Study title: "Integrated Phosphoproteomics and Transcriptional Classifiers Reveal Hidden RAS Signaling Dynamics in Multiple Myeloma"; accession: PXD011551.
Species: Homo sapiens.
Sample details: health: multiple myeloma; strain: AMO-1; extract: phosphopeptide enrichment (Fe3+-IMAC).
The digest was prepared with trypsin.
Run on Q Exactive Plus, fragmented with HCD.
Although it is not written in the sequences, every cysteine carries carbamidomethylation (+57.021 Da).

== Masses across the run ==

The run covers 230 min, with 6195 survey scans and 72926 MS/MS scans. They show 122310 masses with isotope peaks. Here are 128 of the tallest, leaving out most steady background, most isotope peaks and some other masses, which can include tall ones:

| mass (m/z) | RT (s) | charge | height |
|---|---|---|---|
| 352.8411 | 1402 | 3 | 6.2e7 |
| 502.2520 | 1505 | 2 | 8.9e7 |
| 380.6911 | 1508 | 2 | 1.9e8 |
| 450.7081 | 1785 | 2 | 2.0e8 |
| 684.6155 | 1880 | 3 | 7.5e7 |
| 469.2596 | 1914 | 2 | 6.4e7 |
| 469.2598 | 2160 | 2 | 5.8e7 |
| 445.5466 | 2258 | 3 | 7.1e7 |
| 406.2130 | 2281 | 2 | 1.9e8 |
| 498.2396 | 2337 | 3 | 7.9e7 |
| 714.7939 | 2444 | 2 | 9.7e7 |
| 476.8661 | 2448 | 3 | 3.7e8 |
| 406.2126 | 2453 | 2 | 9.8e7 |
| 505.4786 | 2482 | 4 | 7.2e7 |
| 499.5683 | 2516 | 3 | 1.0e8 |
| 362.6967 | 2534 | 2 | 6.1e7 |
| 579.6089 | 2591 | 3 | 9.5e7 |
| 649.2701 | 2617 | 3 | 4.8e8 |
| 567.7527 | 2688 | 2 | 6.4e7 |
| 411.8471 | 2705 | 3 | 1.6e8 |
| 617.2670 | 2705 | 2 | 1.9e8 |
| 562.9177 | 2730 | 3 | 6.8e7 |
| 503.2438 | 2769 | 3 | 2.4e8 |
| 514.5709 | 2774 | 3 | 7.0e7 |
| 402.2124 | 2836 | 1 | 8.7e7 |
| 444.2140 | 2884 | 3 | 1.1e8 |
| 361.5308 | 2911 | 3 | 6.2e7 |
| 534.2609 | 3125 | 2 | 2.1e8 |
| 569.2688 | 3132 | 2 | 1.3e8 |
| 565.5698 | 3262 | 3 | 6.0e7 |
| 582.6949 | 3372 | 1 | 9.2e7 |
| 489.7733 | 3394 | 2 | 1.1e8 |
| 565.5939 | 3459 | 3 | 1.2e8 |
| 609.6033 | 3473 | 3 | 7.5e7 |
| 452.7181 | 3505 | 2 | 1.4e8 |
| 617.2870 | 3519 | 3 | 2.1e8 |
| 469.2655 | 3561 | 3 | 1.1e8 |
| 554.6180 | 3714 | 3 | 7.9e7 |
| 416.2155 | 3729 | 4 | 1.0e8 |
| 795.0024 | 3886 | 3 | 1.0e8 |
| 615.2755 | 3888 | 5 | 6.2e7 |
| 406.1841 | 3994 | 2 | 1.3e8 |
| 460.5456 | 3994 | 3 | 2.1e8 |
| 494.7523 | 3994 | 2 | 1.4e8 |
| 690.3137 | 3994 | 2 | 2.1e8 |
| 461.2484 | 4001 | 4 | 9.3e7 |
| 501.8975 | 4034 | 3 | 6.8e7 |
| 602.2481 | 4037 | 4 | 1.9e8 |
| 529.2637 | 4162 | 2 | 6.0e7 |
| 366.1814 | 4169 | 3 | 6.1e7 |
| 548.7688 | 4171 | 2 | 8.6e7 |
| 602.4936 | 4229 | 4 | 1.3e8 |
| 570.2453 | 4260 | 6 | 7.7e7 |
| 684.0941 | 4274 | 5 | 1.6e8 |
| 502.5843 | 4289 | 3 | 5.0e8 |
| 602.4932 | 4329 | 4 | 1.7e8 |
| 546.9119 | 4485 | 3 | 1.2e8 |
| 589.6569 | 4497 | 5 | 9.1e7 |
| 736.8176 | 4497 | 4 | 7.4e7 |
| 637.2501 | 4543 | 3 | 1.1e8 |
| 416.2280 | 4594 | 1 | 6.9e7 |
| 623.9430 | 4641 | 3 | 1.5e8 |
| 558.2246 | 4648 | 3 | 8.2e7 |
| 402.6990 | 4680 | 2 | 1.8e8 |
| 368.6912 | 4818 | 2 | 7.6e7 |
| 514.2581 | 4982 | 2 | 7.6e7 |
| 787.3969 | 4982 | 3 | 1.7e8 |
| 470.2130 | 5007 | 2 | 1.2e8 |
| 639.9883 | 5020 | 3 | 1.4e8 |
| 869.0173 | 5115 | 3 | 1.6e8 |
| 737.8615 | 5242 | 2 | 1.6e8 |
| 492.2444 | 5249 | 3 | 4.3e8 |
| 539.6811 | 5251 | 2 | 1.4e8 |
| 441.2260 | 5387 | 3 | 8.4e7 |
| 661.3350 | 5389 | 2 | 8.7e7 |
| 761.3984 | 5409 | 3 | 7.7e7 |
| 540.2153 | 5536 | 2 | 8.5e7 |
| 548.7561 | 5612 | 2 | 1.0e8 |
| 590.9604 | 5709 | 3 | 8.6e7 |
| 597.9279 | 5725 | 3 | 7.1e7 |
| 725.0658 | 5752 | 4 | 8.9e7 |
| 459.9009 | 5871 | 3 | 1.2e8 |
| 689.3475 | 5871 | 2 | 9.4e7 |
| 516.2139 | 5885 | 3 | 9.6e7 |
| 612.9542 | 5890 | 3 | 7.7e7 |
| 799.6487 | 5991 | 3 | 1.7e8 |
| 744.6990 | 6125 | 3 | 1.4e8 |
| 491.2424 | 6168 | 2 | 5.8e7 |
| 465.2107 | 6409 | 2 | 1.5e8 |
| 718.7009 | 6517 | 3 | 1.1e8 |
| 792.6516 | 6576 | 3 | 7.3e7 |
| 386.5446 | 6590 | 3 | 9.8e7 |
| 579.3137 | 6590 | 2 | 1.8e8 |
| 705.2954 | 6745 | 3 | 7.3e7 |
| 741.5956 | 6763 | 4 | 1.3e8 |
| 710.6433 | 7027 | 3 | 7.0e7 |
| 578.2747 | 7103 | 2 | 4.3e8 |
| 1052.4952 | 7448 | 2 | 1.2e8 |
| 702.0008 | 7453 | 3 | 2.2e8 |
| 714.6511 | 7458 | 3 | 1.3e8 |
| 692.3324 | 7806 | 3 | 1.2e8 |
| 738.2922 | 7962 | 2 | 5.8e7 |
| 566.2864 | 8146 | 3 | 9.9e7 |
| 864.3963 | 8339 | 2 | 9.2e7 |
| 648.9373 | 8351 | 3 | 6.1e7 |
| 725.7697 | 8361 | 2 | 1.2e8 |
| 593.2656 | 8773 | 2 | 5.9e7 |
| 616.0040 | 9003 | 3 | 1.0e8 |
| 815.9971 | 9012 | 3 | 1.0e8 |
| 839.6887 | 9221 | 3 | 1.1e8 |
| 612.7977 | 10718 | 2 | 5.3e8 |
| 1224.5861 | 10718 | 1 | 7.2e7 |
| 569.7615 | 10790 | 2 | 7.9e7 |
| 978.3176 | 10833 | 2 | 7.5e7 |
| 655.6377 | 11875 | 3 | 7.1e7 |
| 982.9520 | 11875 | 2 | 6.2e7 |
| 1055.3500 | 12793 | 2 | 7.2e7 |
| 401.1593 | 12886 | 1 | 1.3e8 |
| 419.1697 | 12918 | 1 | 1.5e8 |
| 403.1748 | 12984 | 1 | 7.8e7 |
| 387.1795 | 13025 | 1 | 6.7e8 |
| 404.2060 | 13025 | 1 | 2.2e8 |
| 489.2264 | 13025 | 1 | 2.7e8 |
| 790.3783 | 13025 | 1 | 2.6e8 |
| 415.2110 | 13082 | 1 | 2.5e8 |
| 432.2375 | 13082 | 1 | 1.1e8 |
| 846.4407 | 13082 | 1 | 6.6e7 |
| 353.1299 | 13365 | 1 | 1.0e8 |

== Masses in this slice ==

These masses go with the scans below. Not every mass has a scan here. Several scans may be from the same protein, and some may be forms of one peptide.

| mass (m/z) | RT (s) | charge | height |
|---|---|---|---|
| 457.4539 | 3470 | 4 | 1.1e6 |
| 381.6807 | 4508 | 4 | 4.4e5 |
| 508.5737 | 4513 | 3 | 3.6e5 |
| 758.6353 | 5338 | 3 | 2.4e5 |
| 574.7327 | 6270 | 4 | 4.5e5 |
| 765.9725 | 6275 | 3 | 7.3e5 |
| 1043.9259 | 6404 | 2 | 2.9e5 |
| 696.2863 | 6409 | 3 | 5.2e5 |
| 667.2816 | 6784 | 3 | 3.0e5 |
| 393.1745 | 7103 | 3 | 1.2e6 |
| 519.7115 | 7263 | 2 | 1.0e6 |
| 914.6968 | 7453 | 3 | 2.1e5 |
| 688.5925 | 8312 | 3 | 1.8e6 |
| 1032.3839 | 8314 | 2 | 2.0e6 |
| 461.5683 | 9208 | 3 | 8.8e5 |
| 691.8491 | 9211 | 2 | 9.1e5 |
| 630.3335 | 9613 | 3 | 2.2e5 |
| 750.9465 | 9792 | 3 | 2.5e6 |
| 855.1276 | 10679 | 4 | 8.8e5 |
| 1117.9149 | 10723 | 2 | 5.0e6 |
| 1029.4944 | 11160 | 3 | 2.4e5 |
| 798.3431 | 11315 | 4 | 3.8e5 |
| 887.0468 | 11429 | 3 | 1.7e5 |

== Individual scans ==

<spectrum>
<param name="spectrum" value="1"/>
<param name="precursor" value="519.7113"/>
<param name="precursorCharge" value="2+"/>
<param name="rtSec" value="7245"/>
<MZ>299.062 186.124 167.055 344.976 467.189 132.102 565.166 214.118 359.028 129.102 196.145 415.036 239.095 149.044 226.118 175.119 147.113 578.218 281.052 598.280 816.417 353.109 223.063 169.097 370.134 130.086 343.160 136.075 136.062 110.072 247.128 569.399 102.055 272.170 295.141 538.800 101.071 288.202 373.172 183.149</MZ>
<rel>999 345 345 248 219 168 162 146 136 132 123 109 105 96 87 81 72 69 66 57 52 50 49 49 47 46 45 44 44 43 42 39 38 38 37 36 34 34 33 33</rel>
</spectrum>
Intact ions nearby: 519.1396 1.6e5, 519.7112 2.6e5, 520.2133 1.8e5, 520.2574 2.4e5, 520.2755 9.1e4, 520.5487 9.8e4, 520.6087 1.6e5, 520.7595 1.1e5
Ion assignments: 132.10 = y1+, 247.13 = y2+, 214.12 = b2+, 343.16 = b3+, 373.17 = y4-H3PO4+, 598.28 = y6-H3PO4+, 186.12 = a2+, 101.07 = imm(Q), 102.06 = imm(E)
Suggested sequence: NVEPQS[+79.9663]GDL
Match confidence: 99%
Runners-up: none close
From: Sorting nexin-29 (SNX29, Q8TEQ0)

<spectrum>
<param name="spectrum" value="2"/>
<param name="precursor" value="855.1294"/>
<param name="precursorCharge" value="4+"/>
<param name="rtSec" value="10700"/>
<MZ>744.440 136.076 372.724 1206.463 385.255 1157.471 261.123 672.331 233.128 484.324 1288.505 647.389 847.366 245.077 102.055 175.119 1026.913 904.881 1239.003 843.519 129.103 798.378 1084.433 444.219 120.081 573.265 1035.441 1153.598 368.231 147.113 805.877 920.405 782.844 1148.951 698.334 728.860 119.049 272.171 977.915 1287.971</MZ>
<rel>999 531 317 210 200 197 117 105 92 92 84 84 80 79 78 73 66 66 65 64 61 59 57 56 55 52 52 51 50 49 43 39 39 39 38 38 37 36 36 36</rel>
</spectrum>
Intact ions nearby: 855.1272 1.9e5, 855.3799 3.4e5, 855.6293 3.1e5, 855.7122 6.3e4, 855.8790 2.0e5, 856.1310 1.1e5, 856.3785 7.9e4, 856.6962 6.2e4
Ion assignments: 175.12 = y1+, 385.26 = y3+, 484.32 = y4+, 647.39 = y5+, 744.44 = y6+, 372.72 = y6++, 843.52 = y7+, 444.22 = b4+, 573.27 = b5+, 672.33 = b6+, 782.84 = b15++, 847.37 = b16++, 904.88 = b17++, 1026.91 = b19++, 1084.43 = b20++, 1148.95 = b21++, 1206.46 = b22++, 368.23 = y3-NH3+, 698.33 = b14-H3PO4++, 798.38 = b16-H3PO4++, 920.41 = b18-H3PO4++, 977.92 = b19-H3PO4++, 1035.44 = b20-H3PO4++, 1157.47 = b22-H3PO4++, 1239.00 = b23-H3PO4++, 233.13 = internal PY-CO, 245.08 = internal DE, 261.12 = internal PY, 102.06 = imm(E), 136.08 = imm(Y)
Suggested sequence: ARTDEVPAGGS[+79.9663]RSEAEDEDDEDYVPYVPLR
Match confidence: 50%
Runners-up: ARTDEVPAGGSRS[+79.9663]EAEDEDDEDYVPYVPLR (45%)
Localization is not certain.
From: Probable ATP-dependent RNA helicase DDX41 (DDX41, Q9UJV9)

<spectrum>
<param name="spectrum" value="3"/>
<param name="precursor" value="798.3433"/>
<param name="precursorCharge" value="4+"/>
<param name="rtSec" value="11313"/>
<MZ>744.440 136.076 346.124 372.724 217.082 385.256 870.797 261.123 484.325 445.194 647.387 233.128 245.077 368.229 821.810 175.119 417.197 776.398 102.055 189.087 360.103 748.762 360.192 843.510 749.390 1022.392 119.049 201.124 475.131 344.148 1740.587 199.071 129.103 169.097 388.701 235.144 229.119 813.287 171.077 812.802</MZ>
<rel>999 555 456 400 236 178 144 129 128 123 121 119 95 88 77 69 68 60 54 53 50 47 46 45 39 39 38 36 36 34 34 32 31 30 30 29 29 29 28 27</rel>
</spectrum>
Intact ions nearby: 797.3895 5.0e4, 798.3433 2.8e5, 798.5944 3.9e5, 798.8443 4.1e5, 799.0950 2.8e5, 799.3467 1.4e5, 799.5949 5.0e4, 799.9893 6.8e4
Ion assignments: 175.12 = y1+, 385.26 = y3+, 484.33 = y4+, 647.39 = y5+, 744.44 = y6+, 372.72 = y6++, 843.51 = y7+, 217.08 = b2+, 346.12 = b3+, 445.19 = b4+, 368.23 = y3-NH3+, 199.07 = b2-H2O+, 189.09 = a2+, 417.20 = a4+, 169.10 = internal PA, 201.12 = internal EV-CO, 229.12 = internal EV, 233.13 = internal PY-CO, 245.08 = internal DE, 261.12 = internal PY, 344.15 = internal DEV, 360.10 = internal DED, 360.19 = internal YVP, 475.13 = internal DEDD, 102.06 = imm(E), 136.08 = imm(Y)
Suggested sequence: TDEVPAGGSRS[+79.9663]EAEDEDDEDYVPYVPLR
Match confidence: 45%
Runners-up: TDEVPAGGS[+79.9663]RSEAEDEDDEDYVPYVPLR (40%); something unlisted (15%)
Localization is not certain.
From: Probable ATP-dependent RNA helicase DDX41 (DDX41, Q9UJV9)

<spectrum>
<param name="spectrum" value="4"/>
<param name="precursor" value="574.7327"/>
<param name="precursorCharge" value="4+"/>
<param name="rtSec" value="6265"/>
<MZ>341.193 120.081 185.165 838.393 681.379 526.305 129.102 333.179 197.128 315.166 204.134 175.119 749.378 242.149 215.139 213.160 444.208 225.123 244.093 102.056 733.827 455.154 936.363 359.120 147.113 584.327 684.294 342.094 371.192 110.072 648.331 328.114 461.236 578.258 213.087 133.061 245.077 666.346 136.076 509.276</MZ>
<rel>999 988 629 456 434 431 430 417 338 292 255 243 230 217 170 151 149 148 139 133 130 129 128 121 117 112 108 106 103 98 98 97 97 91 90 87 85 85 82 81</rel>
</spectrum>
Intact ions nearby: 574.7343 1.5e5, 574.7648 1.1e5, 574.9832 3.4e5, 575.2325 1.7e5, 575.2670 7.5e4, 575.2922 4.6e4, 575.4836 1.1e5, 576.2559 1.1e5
Ion assignments: 175.12 = y1+, 584.33 = y5+, 681.38 = y6+, 341.19 = y6++, 578.26 = y10++, 684.29 = y12-H3PO4++, 733.83 = y13-H3PO4++, 225.12 = b2-H2O+, 102.06 = a1+, 215.14 = a2+, 328.11 = internal DDP, 359.12 = internal DQD, 110.07 = imm(H)
Suggested sequence: ELDQDMVT[+79.9663]EDEDDPGSHKR
Match confidence: 90%
Runners-up: none close
From: Bromodomain adjacent to zinc finger domain protein 1A (BAZ1A, Q9NRL2)

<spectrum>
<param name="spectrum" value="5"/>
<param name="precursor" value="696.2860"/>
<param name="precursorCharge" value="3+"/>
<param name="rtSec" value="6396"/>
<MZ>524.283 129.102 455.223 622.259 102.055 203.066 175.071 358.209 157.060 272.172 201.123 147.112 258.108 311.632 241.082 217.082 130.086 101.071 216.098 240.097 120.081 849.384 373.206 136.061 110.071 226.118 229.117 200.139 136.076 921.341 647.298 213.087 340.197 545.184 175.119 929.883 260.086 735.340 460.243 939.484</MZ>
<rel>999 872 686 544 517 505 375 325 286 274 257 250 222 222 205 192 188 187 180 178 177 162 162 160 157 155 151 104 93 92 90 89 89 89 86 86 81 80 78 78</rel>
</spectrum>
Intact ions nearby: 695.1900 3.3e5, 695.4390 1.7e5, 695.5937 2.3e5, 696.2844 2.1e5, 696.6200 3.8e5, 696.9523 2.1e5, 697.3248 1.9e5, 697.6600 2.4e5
Ion assignments: 147.11 = y1+, 358.21 = y3+, 622.26 = y5+, 311.63 = y5++, 735.34 = y6+, 849.38 = y7+, 203.07 = b2+, 260.09 = b3+, 921.34 = b9+, 129.10 = y1-H2O+, 130.09 = y1-NH3+, 340.20 = y3-H2O+, 524.28 = y5-H3PO4+, 939.48 = y9-H3PO4+, 545.18 = b6-H2O+, 175.07 = a2+, 216.10 = internal TN, 217.08 = internal DT, 240.10 = internal EQ-H2O, 258.11 = internal EQ, 101.07 = imm(Q), 102.06 = imm(E)
Suggested sequence: SDGSDTTEQESTNLPS[+79.9663]PNK
Match confidence: 99%
Runners-up: none close
From: Very large A-kinase anchor protein (CRYBG3, Q68DQ2)

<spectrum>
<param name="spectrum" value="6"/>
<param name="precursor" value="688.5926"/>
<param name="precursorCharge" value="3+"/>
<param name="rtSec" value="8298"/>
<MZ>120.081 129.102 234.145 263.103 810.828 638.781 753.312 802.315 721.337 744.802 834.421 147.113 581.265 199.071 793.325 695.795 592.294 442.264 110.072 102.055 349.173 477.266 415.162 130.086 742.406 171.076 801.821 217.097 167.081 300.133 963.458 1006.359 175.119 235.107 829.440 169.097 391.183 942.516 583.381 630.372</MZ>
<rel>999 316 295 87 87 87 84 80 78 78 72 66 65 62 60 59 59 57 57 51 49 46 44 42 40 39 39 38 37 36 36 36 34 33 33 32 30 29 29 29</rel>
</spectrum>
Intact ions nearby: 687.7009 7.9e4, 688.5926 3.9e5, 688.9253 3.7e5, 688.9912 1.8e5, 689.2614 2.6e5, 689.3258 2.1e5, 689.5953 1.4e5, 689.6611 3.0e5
Ion assignments: 147.11 = y1+, 234.15 = y2+, 349.17 = y3+, 477.27 = y4+, 592.29 = y5+, 721.34 = y6+, 834.42 = y7+, 963.46 = y8+, 199.07 = b2+, 129.10 = y1-H2O+, 130.09 = y1-NH3+, 581.27 = y10-H3PO4++, 638.78 = y11-H3PO4++, 695.80 = y12-H3PO4++, 753.31 = y13-H3PO4++, 810.83 = y14-H3PO4++, 171.08 = a2+, 217.10 = internal SF-H2O, 235.11 = internal SF, 263.10 = internal FD, 102.06 = imm(E), 120.08 = imm(F)
Suggested sequence: [-17.0265]-QSFDDNDS[+79.9663]EELEDKDSK
Match confidence: 99%
Runners-up: none close
From: Eukaryotic translation initiation factor 5B (EIF5B, O60841)

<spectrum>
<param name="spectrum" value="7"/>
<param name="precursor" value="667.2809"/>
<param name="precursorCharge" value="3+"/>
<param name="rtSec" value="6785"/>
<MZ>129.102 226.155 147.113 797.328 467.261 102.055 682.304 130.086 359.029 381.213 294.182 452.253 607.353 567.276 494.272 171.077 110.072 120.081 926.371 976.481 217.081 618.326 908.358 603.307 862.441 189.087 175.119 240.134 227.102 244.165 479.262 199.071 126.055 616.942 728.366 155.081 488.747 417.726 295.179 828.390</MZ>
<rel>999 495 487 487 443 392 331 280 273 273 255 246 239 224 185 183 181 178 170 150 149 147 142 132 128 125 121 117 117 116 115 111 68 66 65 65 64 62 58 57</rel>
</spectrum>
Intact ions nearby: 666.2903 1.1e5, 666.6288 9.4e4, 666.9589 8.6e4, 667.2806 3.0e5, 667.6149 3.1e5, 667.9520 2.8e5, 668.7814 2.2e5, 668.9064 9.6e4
Ion assignments: 147.11 = y1+, 294.18 = y2+, 381.21 = y3+, 452.25 = y4+, 567.28 = y5+, 682.30 = y6+, 797.33 = y7+, 926.37 = y8+, 226.16 = b2+, 494.27 = b5+, 607.35 = b6+, 129.10 = y1-H2O+, 130.09 = y1-NH3+, 908.36 = y8-H2O+, 295.18 = b6-H2O++, 862.44 = b9-H3PO4+, 976.48 = b10-H3PO4+, 488.75 = b10-H3PO4++, 155.08 = internal PG, 479.26 = internal PGPNI, 102.06 = imm(E), 120.08 = imm(F)
Suggested sequence: KPGPNIES[+79.9663]GNEDDDASFK
Match confidence: 99%
Runners-up: none close
From: Eukaryotic translation initiation factor 5B (EIF5B, O60841)

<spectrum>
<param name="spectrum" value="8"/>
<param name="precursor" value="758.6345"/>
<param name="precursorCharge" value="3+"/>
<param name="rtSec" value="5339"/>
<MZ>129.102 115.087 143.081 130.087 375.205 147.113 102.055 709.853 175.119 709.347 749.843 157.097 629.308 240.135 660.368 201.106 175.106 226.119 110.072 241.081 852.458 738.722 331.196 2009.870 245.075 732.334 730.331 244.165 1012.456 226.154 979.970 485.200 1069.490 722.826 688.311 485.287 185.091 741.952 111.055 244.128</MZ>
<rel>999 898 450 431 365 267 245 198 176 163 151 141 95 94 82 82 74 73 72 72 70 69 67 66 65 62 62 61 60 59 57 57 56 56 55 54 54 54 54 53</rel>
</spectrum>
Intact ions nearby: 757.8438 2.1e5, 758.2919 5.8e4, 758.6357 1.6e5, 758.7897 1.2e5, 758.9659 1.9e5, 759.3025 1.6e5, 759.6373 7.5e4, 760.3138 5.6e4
Ion assignments: none made
Suggested sequence: no peptide assigned

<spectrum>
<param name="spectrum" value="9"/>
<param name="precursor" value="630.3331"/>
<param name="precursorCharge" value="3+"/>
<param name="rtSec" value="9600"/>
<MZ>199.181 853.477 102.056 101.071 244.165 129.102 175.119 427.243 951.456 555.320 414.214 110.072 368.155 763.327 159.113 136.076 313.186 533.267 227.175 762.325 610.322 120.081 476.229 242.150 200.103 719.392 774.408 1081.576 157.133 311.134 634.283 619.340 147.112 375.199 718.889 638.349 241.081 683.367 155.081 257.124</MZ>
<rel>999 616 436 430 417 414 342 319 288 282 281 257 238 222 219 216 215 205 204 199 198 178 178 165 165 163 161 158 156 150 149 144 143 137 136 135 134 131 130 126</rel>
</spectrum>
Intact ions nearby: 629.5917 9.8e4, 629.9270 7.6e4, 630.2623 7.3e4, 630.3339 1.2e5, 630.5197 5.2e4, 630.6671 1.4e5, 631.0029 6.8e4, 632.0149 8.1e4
Ion assignments: 147.11 = y1+, 244.17 = y2+, 951.46 = y8+, 476.23 = y8++, 227.18 = b2+, 129.10 = y1-H2O+, 853.48 = y8-H3PO4+, 427.24 = y8-H3PO4++, 619.34 = y12-H3PO4++, 683.37 = y13-H3PO4++, 718.89 = y14-H3PO4++, 199.18 = a2+, 257.12 = internal AQG, 313.19 = internal LQA, 101.07 = imm(Q), 102.06 = imm(E), 719.39 = y14-H3PO4++ M+1
Suggested sequence: LLQAQGVEVPS[+79.9663]KDSLPK
Match confidence: 75%
Runners-up: LLQAQGVEVPSKDS[+79.9663]LPK (25%)
Localization is not certain.
From: Eukaryotic translation initiation factor 5B (EIF5B, O60841)

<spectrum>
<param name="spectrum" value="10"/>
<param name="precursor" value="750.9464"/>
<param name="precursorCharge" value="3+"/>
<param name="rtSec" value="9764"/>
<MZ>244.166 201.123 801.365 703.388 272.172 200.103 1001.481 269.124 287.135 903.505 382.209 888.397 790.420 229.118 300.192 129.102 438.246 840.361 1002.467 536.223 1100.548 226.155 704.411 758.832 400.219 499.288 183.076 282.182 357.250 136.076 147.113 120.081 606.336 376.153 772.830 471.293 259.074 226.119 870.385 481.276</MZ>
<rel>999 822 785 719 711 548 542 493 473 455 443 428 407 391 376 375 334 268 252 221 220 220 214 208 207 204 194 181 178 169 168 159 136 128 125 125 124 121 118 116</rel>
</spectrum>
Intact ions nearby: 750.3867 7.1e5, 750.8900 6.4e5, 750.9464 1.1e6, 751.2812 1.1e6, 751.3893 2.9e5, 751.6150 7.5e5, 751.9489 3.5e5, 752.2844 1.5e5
Ion assignments: 147.11 = y1+, 244.17 = y2+, 357.25 = y3+, 229.12 = b2+, 376.15 = b3+, 129.10 = y1-H2O+, 226.16 = y2-H2O+, 201.12 = a2+, 120.08 = imm(F), 136.08 = imm(Y)
Suggested sequence: VEM[+15.9949]YS[+79.9663]GS[+79.9663]DDDDDFNKLPK
Match confidence: 55%
Runners-up: VEM[+15.9949]Y[+79.9663]S[+79.9663]GSDDDDDFNKLPK (20%); VEM[+15.9949]Y[+79.9663]SGS[+79.9663]DDDDDFNKLPK (15%)
Localization is not certain.
From: Eukaryotic translation initiation factor 5B (EIF5B, O60841)

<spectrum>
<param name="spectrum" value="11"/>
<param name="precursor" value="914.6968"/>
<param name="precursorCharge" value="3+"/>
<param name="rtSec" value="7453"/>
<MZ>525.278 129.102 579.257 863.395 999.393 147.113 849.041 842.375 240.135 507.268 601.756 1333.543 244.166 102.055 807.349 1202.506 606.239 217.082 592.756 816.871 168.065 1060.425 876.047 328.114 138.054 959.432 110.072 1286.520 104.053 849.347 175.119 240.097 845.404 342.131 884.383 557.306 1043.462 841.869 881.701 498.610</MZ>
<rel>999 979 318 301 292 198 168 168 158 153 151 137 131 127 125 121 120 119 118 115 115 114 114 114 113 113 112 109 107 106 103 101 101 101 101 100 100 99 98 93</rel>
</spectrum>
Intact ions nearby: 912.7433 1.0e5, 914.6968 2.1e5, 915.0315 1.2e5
Ion assignments: 147.11 = y1+, 525.28 = y5+, 884.38 = y8+, 999.39 = y9+, 217.08 = b2+, 959.43 = b8+, 1202.51 = b10+, 601.76 = b10++, 1333.54 = b11+, 129.10 = y1-H2O+, 507.27 = y5-H2O+, 606.24 = y11-H3PO4++, 328.11 = b3-H2O+, 592.76 = b10-H2O++, 881.70 = parent-H3PO4+++, 102.06 = imm(E), 104.05 = imm(M), 110.07 = imm(H)
Suggested sequence: DTEQKELDQDMVT[+79.9663]EDEDDPGSHK isolated at M+1
Match confidence: 90%
Runners-up: none close
From: Bromodomain adjacent to zinc finger domain protein 1A (BAZ1A, Q9NRL2)

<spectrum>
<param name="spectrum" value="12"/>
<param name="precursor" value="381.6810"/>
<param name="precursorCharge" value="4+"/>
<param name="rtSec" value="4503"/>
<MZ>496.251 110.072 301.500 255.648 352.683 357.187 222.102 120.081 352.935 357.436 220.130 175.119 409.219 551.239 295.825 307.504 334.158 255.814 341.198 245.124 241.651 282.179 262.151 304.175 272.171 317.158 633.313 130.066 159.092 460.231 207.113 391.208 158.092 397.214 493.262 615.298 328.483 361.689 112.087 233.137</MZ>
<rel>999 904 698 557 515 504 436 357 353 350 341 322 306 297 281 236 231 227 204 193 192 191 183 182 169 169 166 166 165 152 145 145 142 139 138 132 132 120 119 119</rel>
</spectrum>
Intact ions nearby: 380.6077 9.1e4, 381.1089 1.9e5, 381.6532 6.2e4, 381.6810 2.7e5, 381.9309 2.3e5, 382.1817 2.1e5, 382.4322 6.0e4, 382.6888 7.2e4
Ion assignments: 175.12 = y1+, 262.15 = y2+, 409.22 = y3+, 496.25 = y4+, 633.31 = y5+, 317.16 = y5++, 158.09 = y1-NH3+, 245.12 = y2-NH3+, 391.21 = y3-H2O+, 615.30 = y5-H2O+, 220.13 = b4-H3PO4++, 255.65 = b5-H3PO4++, 304.18 = b6-H3PO4++, 397.21 = b7-H3PO4++, 357.19 = parent-H3PO4++++, 110.07 = imm(H), 112.09 = imm(R-NH3), 120.08 = imm(F), 159.09 = imm(W), 357.44 = parent-H3PO4++++ M+1
Suggested sequence: RRGS[+79.9663]APWHSFSR
Match confidence: 99%
Runners-up: none close
From: Very large A-kinase anchor protein (CRYBG3, Q68DQ2)

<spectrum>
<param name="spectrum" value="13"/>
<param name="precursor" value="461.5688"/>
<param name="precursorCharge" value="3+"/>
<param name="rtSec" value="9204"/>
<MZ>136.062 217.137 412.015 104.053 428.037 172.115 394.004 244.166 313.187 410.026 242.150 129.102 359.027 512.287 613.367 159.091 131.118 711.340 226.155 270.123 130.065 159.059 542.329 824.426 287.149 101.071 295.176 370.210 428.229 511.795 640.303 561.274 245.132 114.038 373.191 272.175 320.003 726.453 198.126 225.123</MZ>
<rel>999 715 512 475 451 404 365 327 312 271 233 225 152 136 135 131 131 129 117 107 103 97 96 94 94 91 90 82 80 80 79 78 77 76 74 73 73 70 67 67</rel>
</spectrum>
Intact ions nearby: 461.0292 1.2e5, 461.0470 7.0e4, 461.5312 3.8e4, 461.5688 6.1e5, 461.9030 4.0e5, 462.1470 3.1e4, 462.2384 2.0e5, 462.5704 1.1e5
Ion assignments: 244.17 = y2+, 640.30 = y5+, 711.34 = y6+, 824.43 = y7+, 245.13 = b2+, 373.19 = b3+, 129.10 = y1-H2O+, 226.16 = y2-H2O+, 313.19 = y3-H3PO4+, 542.33 = y5-H3PO4+, 613.37 = y6-H3PO4+, 726.45 = y7-H3PO4+, 217.14 = a2+, 428.23 = internal LQW, 101.07 = imm(Q), 104.05 = imm(M), 159.09 = imm(W)
Suggested sequence: MLQWLATKS[+79.9663]PK
Match confidence: 98%
Runners-up: none close
From: Abasic site processing protein HMCES (HMCES, Q96FZ2)

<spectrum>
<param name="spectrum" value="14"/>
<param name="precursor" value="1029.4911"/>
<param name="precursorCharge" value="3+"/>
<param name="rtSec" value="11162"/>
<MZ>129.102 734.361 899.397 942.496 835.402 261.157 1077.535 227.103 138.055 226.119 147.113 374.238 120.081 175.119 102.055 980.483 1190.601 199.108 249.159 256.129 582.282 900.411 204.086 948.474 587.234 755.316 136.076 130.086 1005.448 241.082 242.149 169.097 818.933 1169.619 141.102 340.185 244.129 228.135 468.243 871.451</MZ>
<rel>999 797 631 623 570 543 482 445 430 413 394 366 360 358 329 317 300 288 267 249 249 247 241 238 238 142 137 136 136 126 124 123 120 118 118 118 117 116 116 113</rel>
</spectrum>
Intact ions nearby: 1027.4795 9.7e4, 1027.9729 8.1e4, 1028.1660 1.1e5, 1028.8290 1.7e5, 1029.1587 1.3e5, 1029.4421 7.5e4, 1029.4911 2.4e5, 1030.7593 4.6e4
Ion assignments: 147.11 = y1+, 261.16 = y2+, 374.24 = y3+, 129.10 = y1-H2O+, 130.09 = y1-NH3+, 244.13 = y2-NH3+, 871.45 = y8-H3PO4+, 942.50 = y9-H3PO4+, 1169.62 = y11-H3PO4+, 818.93 = y15-H3PO4++, 1005.45 = b9-NH3+, 340.19 = internal PEL, 468.24 = internal PELQ, 102.06 = imm(E), 120.08 = imm(F)
Suggested sequence: TSFN[+0.9840]KENSLTNNPELQNIAS[+79.9663]SNNLLNK isolated at M+1
Match confidence: 25%
Runners-up: TSFNKEN[+0.9840]SLTNNPELQNIAS[+79.9663]SNNLLNK isolated at M+1 (25%); TSFNKENSLTN[+0.9840]NPELQNIAS[+79.9663]SNNLLNK isolated at M+1 (15%); TSFNKENSLTNN[+0.9840]PELQNIAS[+79.9663]SNNLLNK isolated at M+1 (15%); something unlisted (20%)
From: Very large A-kinase anchor protein (CRYBG3, Q68DQ2), if the peptide is right

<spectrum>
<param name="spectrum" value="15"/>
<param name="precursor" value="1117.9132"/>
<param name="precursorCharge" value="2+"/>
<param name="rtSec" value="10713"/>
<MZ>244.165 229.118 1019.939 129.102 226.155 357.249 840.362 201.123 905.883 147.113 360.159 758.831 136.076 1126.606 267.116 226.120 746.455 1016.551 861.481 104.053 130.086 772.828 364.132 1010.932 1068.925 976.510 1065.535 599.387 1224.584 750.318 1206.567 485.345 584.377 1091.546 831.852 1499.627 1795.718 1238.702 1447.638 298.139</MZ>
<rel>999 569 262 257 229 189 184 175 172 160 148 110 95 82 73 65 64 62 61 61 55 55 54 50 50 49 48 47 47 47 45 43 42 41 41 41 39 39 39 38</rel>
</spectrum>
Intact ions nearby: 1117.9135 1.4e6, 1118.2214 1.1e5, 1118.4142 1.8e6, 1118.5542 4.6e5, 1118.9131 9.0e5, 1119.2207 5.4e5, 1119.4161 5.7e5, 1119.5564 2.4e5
Ion assignments: 147.11 = y1+, 244.17 = y2+, 357.25 = y3+, 485.35 = y4+, 599.39 = y5+, 746.46 = y6+, 861.48 = y7+, 976.51 = y8+, 1091.55 = y9+, 1206.57 = y10+, 229.12 = b2+, 360.16 = b3+, 129.10 = y1-H2O+, 130.09 = y1-NH3+, 226.16 = y2-H2O+, 1447.64 = y13-H3PO4+, 201.12 = a2+, 1068.93 = parent-H3PO4++, 104.05 = imm(M), 136.08 = imm(Y)
Suggested sequence: VEMYS[+79.9663]GS[+79.9663]DDDDDFNKLPK
Match confidence: 60%
Runners-up: VEMY[+79.9663]SGS[+79.9663]DDDDDFNKLPK (20%); VEMY[+79.9663]S[+79.9663]GSDDDDDFNKLPK (15%)
Localization is not certain.
From: Eukaryotic translation initiation factor 5B (EIF5B, O60841)

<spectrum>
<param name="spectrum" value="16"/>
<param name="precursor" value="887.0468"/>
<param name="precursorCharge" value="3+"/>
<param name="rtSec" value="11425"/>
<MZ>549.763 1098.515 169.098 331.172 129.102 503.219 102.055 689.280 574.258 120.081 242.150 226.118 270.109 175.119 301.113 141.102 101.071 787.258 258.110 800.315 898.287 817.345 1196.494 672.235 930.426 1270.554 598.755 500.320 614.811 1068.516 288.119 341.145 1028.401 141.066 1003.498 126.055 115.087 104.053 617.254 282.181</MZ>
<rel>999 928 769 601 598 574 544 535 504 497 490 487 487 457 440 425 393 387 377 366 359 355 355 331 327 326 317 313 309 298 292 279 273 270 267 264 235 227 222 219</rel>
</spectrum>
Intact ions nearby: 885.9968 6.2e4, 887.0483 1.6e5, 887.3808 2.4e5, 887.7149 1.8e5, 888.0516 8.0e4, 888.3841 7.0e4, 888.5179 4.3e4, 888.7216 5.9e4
Ion assignments: 175.12 = y1+, 672.24 = y6+, 787.26 = y7+, 1028.40 = y9+, 1196.49 = y11+, 598.76 = y11++, 288.12 = b3+, 331.17 = y3-H3PO4+, 503.22 = y5-H3PO4+, 574.26 = y6-H3PO4+, 689.28 = y7-H3PO4+, 817.35 = y8-H3PO4+, 898.29 = y8-NH3+, 930.43 = y9-H3PO4+, 1098.52 = y11-H3PO4+, 549.76 = y11-H3PO4++, 141.07 = b2-H2O+, 270.11 = b3-H2O+, 617.25 = b6-H2O+, 141.10 = internal PA-CO, 169.10 = internal PA, 242.15 = internal LQ, 258.11 = internal ADA, 282.18 = internal PAL, 301.11 = internal QGD, 341.15 = internal GDPA, 101.07 = imm(Q), 102.06 = imm(E), 120.08 = imm(F)
Suggested sequence: GTEFAESADAALQGDPALQDAGDSS[+79.9663]R
Match confidence: 50%
Runners-up: GTEFAESADAALQGDPALQDAGDS[+79.9663]SR (35%)
Localization is not certain.
From: Glycophorin-C (GYPC, P04921)

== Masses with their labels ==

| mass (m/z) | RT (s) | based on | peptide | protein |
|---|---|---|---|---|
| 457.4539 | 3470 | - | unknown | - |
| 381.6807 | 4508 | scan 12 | RRGS[+79.9663]APWHSFSR | CRYBG3 |
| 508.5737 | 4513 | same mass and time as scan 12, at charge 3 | RRGS[+79.9663]APWHSFSR | CRYBG3 |
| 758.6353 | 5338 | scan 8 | unknown | - |
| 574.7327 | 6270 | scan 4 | ELDQDMVT[+79.9663]EDEDDPGSHKR | BAZ1A |
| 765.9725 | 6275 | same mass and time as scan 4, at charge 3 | ELDQDMVT[+79.9663]EDEDDPGSHKR | BAZ1A |
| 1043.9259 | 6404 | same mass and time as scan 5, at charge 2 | SDGSDTTEQESTNLPS[+79.9663]PNK | CRYBG3 |
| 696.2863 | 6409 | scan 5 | SDGSDTTEQESTNLPS[+79.9663]PNK | CRYBG3 |
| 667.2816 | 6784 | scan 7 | KPGPNIES[+79.9663]GNEDDDASFK | EIF5B |
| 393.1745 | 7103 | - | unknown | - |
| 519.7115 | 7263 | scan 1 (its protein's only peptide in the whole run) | NVEPQS[+79.9663]GDL | SNX29 (rests on one peptide) |
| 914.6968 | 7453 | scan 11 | DTEQKELDQDMVT[+79.9663]EDEDDPGSHK isolated at M+1 | BAZ1A |
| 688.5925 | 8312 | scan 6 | [-17.0265]-QSFDDNDS[+79.9663]EELEDKDSK | EIF5B |
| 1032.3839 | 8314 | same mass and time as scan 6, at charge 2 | [-17.0265]-QSFDDNDS[+79.9663]EELEDKDSK | EIF5B |
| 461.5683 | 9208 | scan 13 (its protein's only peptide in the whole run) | MLQWLATKS[+79.9663]PK | HMCES (rests on one peptide) |
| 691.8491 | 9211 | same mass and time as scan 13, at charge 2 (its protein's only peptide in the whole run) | MLQWLATKS[+79.9663]PK | HMCES (rests on one peptide) |
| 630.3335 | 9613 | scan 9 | LLQAQGVEVPS[+79.9663]KDSLPK (site uncertain) | EIF5B |
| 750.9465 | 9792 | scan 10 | VEM[+15.9949]YS[+79.9663]GS[+79.9663]DDDDDFNKLPK (site uncertain) | EIF5B |
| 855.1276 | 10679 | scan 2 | ARTDEVPAGGS[+79.9663]RSEAEDEDDEDYVPYVPLR (site uncertain) | DDX41 |
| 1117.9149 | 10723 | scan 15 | VEMYS[+79.9663]GS[+79.9663]DDDDDFNKLPK (site uncertain) | EIF5B |
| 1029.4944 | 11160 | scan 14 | TSFN[+0.9840]KENSLTNNPELQNIAS[+79.9663]SNNLLNK isolated at M+1 (only a guess) | CRYBG3, if the peptide is right |
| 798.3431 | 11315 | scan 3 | TDEVPAGGSRS[+79.9663]EAEDEDDEDYVPYVPLR (site uncertain) | DDX41 |
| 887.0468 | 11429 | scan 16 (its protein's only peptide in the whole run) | GTEFAESADAALQGDPALQDAGDSS[+79.9663]R (site uncertain) | GYPC (rests on one peptide) |

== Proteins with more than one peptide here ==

- Scans 2 and 3: 2 peptides of Probable ATP-dependent RNA helicase DDX41 (DDX41, Q9UJV9). These scans cover residues 11-40 of its 622 residues.
- Scans 4 and 11: 2 peptides of Bromodomain adjacent to zinc finger domain protein 1A (BAZ1A, Q9NRL2). These scans cover residues 719-742 of its 1556 residues.
- Scans 5 and 12: 2 peptides of Very large A-kinase anchor protein (CRYBG3, Q68DQ2). These scans cover residues 6-17 and 442-460 of its 2970 residues. Scan 14 may belong here too.
- Scans 6, 7, 9, 10 and 15: 4 peptides of Eukaryotic translation initiation factor 5B (EIF5B, O60841). These scans cover residues 106-122, 131-148, 207-224 and 425-441 of its 1220 residues.